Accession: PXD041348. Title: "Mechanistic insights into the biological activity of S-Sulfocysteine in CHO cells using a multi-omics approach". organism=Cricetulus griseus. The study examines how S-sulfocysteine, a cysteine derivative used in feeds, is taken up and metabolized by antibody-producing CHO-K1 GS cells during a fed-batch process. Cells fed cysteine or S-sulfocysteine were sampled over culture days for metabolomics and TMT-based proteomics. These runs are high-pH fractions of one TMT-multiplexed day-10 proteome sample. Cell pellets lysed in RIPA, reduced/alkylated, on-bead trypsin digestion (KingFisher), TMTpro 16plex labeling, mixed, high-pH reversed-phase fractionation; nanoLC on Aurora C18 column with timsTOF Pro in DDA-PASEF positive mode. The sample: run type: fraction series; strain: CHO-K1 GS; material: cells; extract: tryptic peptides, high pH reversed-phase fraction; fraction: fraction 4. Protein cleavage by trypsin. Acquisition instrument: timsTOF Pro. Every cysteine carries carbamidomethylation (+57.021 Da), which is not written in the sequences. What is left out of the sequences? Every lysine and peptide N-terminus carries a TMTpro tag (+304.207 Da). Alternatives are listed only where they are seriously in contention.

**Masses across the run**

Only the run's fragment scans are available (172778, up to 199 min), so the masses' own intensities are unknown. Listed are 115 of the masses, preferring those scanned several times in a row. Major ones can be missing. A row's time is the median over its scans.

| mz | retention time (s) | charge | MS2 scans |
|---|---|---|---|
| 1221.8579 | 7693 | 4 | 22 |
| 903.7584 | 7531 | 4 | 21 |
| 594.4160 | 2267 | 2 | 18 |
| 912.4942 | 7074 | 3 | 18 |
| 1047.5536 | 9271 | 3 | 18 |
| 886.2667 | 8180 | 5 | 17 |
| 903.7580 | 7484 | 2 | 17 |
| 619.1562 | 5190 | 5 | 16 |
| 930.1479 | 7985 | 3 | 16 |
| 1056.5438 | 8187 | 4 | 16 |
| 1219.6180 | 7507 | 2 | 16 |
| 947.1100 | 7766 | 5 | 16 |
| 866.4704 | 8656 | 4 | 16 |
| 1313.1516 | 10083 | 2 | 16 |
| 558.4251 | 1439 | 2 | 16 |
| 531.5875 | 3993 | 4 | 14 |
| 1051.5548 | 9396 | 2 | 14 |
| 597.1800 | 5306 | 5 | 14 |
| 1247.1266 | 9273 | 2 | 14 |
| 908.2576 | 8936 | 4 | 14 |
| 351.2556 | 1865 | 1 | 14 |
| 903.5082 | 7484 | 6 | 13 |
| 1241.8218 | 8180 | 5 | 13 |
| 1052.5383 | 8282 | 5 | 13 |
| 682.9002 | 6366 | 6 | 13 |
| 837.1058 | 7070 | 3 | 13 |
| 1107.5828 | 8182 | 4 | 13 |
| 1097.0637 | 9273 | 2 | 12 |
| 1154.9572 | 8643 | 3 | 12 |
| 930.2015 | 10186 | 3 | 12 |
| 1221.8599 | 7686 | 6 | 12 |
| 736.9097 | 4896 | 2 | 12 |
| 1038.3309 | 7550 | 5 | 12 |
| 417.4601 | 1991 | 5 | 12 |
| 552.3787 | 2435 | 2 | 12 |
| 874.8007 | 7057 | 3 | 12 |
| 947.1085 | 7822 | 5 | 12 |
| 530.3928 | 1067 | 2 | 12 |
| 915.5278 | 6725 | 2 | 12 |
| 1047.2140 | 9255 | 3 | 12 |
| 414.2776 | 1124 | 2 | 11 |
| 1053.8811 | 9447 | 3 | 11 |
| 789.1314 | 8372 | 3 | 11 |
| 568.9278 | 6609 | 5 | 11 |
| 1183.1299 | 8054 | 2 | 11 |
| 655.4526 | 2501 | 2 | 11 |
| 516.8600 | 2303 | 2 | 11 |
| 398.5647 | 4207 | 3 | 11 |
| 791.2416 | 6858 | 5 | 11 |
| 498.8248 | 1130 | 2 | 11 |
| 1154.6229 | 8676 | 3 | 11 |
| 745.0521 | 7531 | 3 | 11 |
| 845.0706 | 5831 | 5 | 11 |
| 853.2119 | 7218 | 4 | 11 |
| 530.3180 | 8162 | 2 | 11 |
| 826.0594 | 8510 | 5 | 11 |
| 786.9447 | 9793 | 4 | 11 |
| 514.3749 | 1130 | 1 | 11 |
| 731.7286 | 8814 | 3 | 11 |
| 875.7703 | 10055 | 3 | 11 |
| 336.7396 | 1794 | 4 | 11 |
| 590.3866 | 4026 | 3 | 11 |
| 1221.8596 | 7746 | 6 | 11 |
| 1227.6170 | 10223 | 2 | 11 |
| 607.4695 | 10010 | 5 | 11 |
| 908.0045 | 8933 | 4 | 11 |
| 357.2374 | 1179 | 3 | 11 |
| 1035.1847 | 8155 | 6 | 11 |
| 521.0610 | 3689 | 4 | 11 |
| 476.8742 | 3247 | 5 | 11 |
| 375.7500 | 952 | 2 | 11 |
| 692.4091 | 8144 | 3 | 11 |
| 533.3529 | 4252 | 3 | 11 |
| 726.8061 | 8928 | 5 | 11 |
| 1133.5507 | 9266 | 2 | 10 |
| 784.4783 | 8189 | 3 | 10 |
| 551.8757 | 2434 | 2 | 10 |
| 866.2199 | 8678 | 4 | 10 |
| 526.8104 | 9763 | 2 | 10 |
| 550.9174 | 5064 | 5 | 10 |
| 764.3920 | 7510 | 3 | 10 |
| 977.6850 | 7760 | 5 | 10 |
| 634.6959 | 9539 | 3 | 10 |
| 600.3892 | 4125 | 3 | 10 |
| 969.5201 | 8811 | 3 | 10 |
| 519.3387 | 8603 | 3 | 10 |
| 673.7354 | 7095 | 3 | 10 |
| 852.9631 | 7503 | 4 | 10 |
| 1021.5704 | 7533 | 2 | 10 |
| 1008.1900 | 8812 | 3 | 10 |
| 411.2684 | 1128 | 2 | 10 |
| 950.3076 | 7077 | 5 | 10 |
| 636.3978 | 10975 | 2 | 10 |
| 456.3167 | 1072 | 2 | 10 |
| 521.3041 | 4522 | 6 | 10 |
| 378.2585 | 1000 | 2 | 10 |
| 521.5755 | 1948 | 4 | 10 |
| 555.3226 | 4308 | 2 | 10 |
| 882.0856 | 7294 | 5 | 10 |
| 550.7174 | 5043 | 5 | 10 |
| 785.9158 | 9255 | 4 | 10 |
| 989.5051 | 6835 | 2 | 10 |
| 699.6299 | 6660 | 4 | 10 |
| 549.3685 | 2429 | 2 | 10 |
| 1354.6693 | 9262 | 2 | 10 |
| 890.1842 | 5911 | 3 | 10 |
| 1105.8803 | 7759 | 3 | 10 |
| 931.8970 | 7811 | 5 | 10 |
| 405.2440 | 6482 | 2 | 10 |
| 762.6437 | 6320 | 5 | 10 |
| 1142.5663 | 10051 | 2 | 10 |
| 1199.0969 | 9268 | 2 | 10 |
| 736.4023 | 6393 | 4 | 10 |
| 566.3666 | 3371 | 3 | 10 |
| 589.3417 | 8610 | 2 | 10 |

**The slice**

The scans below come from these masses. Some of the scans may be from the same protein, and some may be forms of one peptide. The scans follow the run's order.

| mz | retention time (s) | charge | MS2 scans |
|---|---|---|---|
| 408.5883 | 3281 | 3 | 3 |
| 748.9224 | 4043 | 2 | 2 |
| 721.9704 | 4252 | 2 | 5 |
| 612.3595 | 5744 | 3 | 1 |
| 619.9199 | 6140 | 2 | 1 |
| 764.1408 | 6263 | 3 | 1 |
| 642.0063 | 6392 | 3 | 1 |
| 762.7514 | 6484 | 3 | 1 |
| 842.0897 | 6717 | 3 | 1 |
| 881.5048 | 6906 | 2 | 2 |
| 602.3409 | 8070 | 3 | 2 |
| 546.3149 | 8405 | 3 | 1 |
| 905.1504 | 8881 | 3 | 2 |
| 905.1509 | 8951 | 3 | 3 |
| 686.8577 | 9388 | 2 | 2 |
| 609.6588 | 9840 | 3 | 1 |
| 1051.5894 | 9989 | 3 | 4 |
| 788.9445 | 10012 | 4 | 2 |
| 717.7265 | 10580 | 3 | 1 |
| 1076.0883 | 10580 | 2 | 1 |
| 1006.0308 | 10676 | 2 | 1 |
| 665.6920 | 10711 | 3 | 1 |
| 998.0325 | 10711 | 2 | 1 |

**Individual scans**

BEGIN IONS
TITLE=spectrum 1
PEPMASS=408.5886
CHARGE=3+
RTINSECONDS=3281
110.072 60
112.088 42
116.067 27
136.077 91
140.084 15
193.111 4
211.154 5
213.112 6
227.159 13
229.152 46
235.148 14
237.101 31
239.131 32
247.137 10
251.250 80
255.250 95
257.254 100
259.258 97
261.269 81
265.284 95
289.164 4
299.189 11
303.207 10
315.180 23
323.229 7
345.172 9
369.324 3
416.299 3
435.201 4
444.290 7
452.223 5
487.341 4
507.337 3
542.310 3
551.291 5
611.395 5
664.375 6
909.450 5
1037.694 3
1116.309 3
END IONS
Fragment assignments:
ion	m/z
Imm-R-NH3	112.088
Imm-Y	136.077
y3	289.164
y4-NH3	435.201
y4	452.223
y5	551.291
y6	664.375
Candidates, best first:
1. RVLVYGGR	90%

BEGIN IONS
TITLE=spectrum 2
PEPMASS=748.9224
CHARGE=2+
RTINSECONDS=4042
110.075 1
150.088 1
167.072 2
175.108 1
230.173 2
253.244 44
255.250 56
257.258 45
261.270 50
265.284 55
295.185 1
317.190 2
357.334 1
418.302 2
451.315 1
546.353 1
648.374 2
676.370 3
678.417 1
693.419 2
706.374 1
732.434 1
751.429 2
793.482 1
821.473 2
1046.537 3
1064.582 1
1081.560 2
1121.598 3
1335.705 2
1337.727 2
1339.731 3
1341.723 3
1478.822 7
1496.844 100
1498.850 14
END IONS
Fragment assignments:
ion	m/z
y1	451.315
a4	648.374
b4	676.370
y4	693.419
y6	821.473
b9	1046.537
y8	1064.582
y9	1121.598
precursor	1496.844
Candidates, best first:
1. AGGWAGGNAK	80%
2. anything else	20%

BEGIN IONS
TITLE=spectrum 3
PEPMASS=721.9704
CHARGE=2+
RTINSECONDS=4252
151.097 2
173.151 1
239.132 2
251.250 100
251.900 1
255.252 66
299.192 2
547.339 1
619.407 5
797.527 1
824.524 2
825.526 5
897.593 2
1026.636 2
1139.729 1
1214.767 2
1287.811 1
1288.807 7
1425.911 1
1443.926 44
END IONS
Fragment assignments:
ion	m/z
y4	825.526
Candidates, best first:
1. LSLRFAK	60%
2. anything else	40%

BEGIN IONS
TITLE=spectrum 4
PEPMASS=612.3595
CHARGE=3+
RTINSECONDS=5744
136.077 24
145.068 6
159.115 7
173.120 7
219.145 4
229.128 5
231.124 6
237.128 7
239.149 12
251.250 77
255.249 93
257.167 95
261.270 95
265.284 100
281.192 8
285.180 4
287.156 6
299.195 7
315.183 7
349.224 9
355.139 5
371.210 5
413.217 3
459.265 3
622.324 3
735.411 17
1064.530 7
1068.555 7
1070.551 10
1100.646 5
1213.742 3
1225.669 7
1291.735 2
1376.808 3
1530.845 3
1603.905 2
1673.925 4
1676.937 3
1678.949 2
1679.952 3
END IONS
Fragment assignments:
ion	m/z
Imm-Y	136.077
y3-NH3	371.210
y4	459.265
y5	622.324
y6	735.411
b4	1100.646
b5	1213.742
b6	1376.808
Candidates, best first:
1. KTFDLYANVR	55%
2. anything else	45%

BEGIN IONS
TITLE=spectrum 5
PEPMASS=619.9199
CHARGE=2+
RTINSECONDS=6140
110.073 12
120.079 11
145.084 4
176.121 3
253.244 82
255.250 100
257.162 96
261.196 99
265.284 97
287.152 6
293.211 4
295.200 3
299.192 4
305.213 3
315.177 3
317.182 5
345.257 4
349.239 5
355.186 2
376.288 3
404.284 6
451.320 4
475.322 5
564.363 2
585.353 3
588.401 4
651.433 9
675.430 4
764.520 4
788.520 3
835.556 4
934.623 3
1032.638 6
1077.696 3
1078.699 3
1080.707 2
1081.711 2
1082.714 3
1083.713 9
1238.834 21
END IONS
Fragment assignments: -
Candidates, best first: no confident match

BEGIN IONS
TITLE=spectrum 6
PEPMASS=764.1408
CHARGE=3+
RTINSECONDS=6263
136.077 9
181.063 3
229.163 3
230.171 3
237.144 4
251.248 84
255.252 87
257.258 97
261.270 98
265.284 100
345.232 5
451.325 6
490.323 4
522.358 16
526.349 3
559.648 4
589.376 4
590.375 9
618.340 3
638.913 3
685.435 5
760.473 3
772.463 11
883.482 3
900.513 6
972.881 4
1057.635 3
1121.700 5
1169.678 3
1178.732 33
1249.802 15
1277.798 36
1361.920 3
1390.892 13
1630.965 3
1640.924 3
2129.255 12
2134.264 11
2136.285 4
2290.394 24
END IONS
Fragment assignments:
ion	m/z
Imm-Y	136.077
y1	451.325
b3++	490.323
y2	522.358
y4	772.463
y5-NH3	883.482
y5	900.513
b5	1121.700
y8	1169.678
b6	1178.732
a7	1249.802
b7	1277.798
b8	1390.892
precursor	2290.394
Candidates, best first:
1. KIEAAGVIQSYAK	99%

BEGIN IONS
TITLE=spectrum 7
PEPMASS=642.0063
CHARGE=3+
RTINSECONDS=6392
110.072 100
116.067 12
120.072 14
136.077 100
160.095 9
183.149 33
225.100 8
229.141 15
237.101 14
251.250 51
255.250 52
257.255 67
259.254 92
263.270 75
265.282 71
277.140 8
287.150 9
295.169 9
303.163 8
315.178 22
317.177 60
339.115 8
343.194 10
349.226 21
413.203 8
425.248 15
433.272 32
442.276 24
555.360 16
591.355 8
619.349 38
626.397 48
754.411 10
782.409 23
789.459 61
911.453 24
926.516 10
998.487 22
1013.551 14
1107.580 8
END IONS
Fragment assignments:
ion	m/z
Imm-H	110.072
Imm-Y	136.077
y4-NH3	425.248
b1	433.272
y4	442.276
y5	555.360
a2	591.355
b2	619.349
y6	626.397
a3	754.411
b3	782.409
y7	789.459
b4	911.453
y8	926.516
b5	998.487
y9	1013.551
Candidates, best first:
1. QWYESHYALPLGR	99%

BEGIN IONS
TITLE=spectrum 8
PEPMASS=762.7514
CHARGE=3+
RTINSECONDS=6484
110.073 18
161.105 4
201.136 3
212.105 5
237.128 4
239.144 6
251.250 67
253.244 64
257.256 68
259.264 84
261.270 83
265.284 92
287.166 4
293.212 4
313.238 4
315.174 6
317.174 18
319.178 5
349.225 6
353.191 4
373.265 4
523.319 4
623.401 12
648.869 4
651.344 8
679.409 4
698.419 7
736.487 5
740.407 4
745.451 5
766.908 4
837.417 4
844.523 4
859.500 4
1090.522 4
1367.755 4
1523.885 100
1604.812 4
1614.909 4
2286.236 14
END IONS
Fragment assignments:
ion	m/z
Imm-H	110.073
y3	623.401
b3	651.344
y4	736.487
b4	837.417
precursor	2286.236
Candidates, best first:
1. QSMWTSTISSHLATK	65%
2. anything else	35%

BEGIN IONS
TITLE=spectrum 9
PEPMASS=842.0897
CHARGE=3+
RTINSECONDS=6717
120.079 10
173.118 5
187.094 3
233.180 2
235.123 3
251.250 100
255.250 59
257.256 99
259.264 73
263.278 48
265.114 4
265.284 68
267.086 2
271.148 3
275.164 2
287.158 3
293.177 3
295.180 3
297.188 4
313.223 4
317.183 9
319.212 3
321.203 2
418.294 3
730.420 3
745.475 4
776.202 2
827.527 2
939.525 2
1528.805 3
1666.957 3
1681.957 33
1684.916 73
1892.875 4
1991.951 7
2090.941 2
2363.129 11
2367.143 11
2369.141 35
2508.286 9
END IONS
Fragment assignments:
ion	m/z
Imm-F	120.079
b1	418.294
y13	1892.875
y14	1991.951
Candidates, best first:
1. LDVGNFSWGSECCTRK	60%
2. anything else	40%

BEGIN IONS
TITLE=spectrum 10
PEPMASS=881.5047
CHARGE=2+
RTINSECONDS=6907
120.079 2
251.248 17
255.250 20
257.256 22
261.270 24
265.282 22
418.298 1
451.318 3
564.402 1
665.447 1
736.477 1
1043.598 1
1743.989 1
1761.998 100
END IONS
Fragment assignments:
ion	m/z
Imm-F	120.079
b1	418.298
y1	451.318
y2	564.402
y3	665.447
y4	736.477
y6	1043.598
precursor	1761.998
Candidates, best first:
1. IETACFATIK	90%

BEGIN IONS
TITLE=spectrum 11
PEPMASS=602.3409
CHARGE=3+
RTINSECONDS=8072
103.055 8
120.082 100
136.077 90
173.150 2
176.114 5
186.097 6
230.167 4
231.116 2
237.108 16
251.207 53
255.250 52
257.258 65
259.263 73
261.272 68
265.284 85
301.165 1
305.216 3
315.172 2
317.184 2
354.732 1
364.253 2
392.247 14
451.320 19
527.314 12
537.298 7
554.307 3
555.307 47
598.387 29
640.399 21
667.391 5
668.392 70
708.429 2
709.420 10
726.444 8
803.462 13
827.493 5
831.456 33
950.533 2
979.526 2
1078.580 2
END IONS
Fragment assignments:
ion	m/z
Imm-F	120.082
Imm-Y	136.077
cleaved tag	305.216
a1	364.253
b1	392.247
y1	451.320
a2	527.314
b2-H2O	537.298
b2	555.307
y2	598.387
a3	640.399
b3	668.392
y3-NH3	709.420
y3	726.444
a4	803.462
y4	827.493
b4	831.456
Candidates, best first:
1. SYLYFTQFK	99%

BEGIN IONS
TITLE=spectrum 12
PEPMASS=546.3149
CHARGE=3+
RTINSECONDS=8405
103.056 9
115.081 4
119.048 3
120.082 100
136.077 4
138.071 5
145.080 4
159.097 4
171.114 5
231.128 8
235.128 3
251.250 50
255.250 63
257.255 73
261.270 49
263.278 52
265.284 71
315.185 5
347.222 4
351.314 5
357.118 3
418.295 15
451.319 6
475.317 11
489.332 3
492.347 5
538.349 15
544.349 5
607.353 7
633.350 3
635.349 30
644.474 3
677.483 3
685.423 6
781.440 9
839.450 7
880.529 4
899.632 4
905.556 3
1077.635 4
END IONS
Fragment assignments:
ion	m/z
Imm-F	120.082
b1	418.295
y1	451.319
b2	475.317
y2	538.349
a3	607.353
b3	635.349
y3	685.423
b5	839.450
Candidates, best first:
1. LGCFGLFSK	50%
2. IGCFGLFSK	50%

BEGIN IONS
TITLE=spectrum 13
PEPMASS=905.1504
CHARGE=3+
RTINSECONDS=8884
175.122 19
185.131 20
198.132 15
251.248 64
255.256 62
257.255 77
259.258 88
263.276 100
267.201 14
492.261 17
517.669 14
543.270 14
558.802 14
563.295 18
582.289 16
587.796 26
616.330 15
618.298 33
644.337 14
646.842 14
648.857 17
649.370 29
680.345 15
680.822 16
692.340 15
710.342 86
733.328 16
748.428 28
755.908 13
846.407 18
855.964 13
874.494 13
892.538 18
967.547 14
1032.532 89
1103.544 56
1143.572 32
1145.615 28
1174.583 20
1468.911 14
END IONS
Fragment assignments:
ion	m/z
y1	175.122
y10-H2O++	563.295
y5	618.298
b4-H2O	692.340
b4	710.342
y6	733.328
y7	846.407
b9	1103.544
y10	1143.572
b10	1174.583
Candidates, best first:
1. NSGM[Oxidation]PPGAAAIAVLPVTLDTPMNR	90%

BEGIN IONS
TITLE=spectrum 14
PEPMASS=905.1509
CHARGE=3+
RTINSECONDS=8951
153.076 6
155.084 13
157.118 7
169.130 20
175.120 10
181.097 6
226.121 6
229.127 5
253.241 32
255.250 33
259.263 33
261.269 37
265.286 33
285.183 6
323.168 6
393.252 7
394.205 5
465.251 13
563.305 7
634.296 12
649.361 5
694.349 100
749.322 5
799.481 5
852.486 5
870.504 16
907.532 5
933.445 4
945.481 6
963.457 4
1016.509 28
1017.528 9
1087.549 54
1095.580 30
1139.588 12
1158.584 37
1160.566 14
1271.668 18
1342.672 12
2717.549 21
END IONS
Fragment assignments:
ion	m/z
y1	175.120
internal-PPGA	323.168
internal-PPGAA	394.205
b3	563.305
y5	634.296
b4	694.349
y6	749.322
b7	945.481
y8	963.457
b8	1016.509
b9	1087.549
y22-H2O++	1095.580
y23-NH3++	1139.588
b10	1158.584
b11	1271.668
Candidates, best first:
1. NSGMPPGAAAIAVLPVTLDTPM[Oxidation]NR	90%

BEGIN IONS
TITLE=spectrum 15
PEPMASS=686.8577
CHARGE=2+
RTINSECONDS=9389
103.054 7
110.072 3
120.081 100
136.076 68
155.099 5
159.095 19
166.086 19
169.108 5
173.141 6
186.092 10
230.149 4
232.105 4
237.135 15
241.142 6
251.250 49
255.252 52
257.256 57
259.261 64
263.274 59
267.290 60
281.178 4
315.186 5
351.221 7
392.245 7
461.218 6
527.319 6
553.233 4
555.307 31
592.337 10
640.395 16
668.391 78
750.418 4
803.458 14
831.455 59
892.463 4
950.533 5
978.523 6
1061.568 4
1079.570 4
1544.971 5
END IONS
Relative to scan 11, this peptide measures about 432.30 Da lighter. Recurring here: that scan's b1, b2, b3 and b4. Moved by the same mass: scan 11's y2 to 166.086 (y1 here).
Fragment assignments:
ion	m/z
Imm-F	120.081
Imm-Y	136.076
y1	166.086
b1	392.245
b2	555.307
a3	640.395
b3	668.391
a4	803.458
b4	831.455
a5	950.533
b5	978.523
b6-H2O	1061.568
b6	1079.570
Candidates, best first:
1. SYLYFTQF	99%

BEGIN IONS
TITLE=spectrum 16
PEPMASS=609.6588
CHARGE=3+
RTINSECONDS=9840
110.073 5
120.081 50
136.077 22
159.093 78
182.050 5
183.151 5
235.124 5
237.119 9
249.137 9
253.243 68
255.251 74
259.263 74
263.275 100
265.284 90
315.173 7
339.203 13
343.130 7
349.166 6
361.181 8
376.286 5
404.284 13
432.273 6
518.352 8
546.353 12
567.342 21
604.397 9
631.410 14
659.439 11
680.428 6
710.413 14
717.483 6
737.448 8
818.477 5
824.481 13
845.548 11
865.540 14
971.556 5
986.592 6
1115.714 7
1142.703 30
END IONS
Fragment assignments: -
Candidates, best first: not identified

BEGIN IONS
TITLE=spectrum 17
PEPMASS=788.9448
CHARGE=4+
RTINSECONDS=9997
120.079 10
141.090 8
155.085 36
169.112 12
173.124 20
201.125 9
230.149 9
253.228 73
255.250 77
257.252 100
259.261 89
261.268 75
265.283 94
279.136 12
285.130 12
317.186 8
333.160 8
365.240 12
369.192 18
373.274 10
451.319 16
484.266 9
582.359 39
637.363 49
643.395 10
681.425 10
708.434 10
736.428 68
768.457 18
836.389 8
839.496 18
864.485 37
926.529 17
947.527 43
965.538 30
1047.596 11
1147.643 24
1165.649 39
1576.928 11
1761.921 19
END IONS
Fragment assignments:
ion	m/z
Imm-F	120.079
y1	451.319
y2	582.359
b4	637.363
y3	681.425
a5	708.434
b5	736.428
y4	768.457
y5	839.496
b6	864.485
y6	926.529
b7-H2O	947.527
b7	965.538
b9-H2O	1147.643
b9	1165.649
y15	1761.921
Candidates, best first:
1. FAGGVQTVTLIPGDGIGPEISASVMK	90%

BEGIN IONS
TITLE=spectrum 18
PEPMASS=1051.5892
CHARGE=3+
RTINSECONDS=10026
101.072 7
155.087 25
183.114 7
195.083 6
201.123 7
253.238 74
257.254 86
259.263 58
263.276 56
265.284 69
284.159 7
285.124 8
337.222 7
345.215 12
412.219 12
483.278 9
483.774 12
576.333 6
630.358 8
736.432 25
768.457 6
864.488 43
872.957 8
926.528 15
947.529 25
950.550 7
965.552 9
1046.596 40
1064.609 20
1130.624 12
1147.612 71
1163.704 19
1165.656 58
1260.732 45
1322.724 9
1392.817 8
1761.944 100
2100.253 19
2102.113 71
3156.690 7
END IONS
The same neutral mass as scan 17, in a different charge state and at about the same time. Recurring here: scan 17's b5, b6, b7, b9, y4, y6 and y15.
Fragment assignments:
ion	m/z
Imm-Q	101.072
b5	736.432
y4	768.457
b6	864.488
y15-NH3++	872.957
y6	926.528
b7-H2O	947.529
b7	965.552
b8-H2O	1046.596
b8	1064.609
b9	1165.656
b10-H2O	1260.732
y10	1322.724
y15	1761.944
Candidates, best first:
1. FAGGVQTVTLIPGDGIGPEISASVMK	90%

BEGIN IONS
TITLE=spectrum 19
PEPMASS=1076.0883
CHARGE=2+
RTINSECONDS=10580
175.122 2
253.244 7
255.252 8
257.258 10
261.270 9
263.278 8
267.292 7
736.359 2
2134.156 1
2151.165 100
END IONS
Fragment assignments:
ion	m/z
y1	175.122
b4	736.359
precursor	2151.165
Candidates, best first:
1. DMANPTALLLSAVMMLR	60%
2. anything else	40%

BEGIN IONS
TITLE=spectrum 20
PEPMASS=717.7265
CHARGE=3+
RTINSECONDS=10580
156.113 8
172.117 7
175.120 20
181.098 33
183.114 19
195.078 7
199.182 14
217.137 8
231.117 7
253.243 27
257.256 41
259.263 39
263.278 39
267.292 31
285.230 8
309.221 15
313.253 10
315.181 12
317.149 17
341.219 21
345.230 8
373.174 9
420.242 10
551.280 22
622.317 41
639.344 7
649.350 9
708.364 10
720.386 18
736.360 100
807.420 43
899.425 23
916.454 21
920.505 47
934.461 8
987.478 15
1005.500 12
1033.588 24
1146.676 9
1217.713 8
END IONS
Fragment assignments:
ion	m/z
y1	175.120
internal-VM	231.117
b1	420.242
b2	551.280
b3	622.317
y5	649.350
a4	708.364
y6	720.386
b4	736.360
y7	807.420
b6-H2O	916.454
y8	920.505
b6	934.461
b7-H2O	987.478
b7	1005.500
y9	1033.588
y10	1146.676
y11	1217.713
Candidates, best first:
1. DMANPTALLLSAVMMLR	99%

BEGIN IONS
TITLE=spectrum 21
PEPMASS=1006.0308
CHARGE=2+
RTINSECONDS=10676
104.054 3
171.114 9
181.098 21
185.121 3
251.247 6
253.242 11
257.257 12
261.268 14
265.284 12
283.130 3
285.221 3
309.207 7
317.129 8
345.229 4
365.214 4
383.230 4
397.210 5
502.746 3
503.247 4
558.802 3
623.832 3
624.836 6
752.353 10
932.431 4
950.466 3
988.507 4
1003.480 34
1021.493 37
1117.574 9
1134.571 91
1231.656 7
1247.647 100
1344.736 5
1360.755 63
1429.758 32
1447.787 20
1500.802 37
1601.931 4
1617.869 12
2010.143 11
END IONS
Fragment assignments:
ion	m/z
Imm-M	104.054
internal-AV	171.114
internal-PTAL	383.230
b4	752.353
b6-H2O	932.431
b6	950.466
b7-H2O	1003.480
b7	1021.493
b8-NH3	1117.574
b8	1134.571
b9	1247.647
b10	1360.755
b11-H2O	1429.758
b11	1447.787
b12-H2O	1500.802
b13	1617.869
Candidates, best first:
1. DM[Oxidation]ANPTALLLSAVMML	99%

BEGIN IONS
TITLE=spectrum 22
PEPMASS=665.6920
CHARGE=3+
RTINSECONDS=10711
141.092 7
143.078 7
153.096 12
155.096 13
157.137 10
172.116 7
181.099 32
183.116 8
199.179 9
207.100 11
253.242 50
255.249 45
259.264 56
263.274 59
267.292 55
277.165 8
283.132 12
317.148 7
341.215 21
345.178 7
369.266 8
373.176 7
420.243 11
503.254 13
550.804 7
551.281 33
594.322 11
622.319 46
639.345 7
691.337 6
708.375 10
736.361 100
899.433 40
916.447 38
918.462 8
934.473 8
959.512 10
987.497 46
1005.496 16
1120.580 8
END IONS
Against scan 21, the neutral mass is about 15.99 Da lighter. Moved by the same mass: scan 21's b4 to 736.361, b6 to 934.473, b7 to 1005.496.
Fragment assignments:
ion	m/z
b1	420.243
b2	551.281
a3	594.322
b3	622.319
b4	736.361
b6-H2O	916.447
b6	934.473
b7-H2O	987.497
b7	1005.496
Candidates, best first:
1. DMANPTALLLSAVMML	90%

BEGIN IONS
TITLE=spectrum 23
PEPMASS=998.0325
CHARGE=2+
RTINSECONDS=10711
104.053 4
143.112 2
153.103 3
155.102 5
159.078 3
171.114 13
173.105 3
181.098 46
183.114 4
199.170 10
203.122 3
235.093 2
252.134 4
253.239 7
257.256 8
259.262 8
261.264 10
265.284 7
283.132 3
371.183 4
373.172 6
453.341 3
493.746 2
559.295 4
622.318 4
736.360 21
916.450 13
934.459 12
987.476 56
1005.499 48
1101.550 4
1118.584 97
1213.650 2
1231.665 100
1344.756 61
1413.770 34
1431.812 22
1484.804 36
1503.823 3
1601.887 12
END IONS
Same neutral mass as scan 22, in a different charge state and at about the same time. Recurring here: that scan's b3, b4, b6 and b7.
Fragment assignments:
ion	m/z
Imm-M	104.053
internal-SA	159.078
internal-AV	171.114
b3	622.318
b4	736.360
b6-H2O	916.450
b6	934.459
b7	1005.499
b8-NH3	1101.550
b8	1118.584
b9-H2O	1213.650
b9	1231.665
b10	1344.756
b11-H2O	1413.770
b12-H2O	1484.804
b13	1601.887
Candidates, best first:
1. DMANPTALLLSAVMML	99%

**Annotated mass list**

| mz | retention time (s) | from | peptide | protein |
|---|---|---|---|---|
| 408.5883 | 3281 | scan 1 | RVLVYGGR | Qdpr |
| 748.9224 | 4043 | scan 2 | AGGWAGGNAK (uncertain) | Qdpr, if the peptide is right |
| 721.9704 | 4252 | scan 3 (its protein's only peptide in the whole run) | LSLRFAK (uncertain) | Btbd11, if the peptide is right (rests on one peptide) |
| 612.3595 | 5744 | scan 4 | KTFDLYANVR (uncertain) | Idh3a, if the peptide is right |
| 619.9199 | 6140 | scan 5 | unknown | - |
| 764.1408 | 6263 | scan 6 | KIEAAGVIQSYAK | Pcm1 |
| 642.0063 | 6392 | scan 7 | QWYESHYALPLGR | Rps8 |
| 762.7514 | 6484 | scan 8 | QSMWTSTISSHLATK (uncertain) | Qdpr, if the peptide is right |
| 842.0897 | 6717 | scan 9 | LDVGNFSWGSECCTRK (uncertain) | Rps8, if the peptide is right |
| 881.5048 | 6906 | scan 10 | IETACFATIK | Idh3a |
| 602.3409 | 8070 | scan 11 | SYLYFTQFK | Mydgf |
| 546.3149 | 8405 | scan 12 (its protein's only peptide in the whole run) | LGCFGLFSK (I or L uncertain) | Dennd2b (rests on one peptide) |
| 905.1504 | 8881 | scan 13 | NSGM[Oxidation]PPGAAAIAVLPVTLDTPMNR | Qdpr |
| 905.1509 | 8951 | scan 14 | NSGMPPGAAAIAVLPVTLDTPM[Oxidation]NR | Qdpr |
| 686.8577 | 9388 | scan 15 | SYLYFTQF | Mydgf |
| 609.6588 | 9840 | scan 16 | unknown | - |
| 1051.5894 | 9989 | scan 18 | FAGGVQTVTLIPGDGIGPEISASVMK | Idh3a |
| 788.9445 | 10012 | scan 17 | FAGGVQTVTLIPGDGIGPEISASVMK | Idh3a |
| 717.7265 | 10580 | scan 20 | DMANPTALLLSAVMMLR | Idh3a |
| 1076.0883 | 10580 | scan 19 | DMANPTALLLSAVMMLR (uncertain) | Idh3a, if the peptide is right |
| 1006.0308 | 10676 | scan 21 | DM[Oxidation]ANPTALLLSAVMML | Idh3a |
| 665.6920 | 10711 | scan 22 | DMANPTALLLSAVMML | Idh3a |
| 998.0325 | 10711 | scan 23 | DMANPTALLLSAVMML | Idh3a |

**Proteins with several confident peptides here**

- Scans 1, 13 and 14: 2 peptides of Dihydropteridine reductase (Qdpr, G3HR10). These scans cover residues 9-16 and 165-188 of its 241 residues. Scans 2 and 8 may belong here too.
- Scans 10, 17, 18, 20, 21, 22 and 23: 4 peptides of Isocitrate dehydrogenase [NAD] subunit, mitochondrial (Idh3a, A0A8C2M7Q8). These scans cover residues 43-68, 316-332 and 343-352 of its 382 residues. Scans 4 and 19 may belong here too.
- Scans 11 and 15: 2 peptides of Myeloid-derived growth factor isoform X1 (Mydgf, A0A9J7G267). These scans cover residues 94-102 of its 171 residues.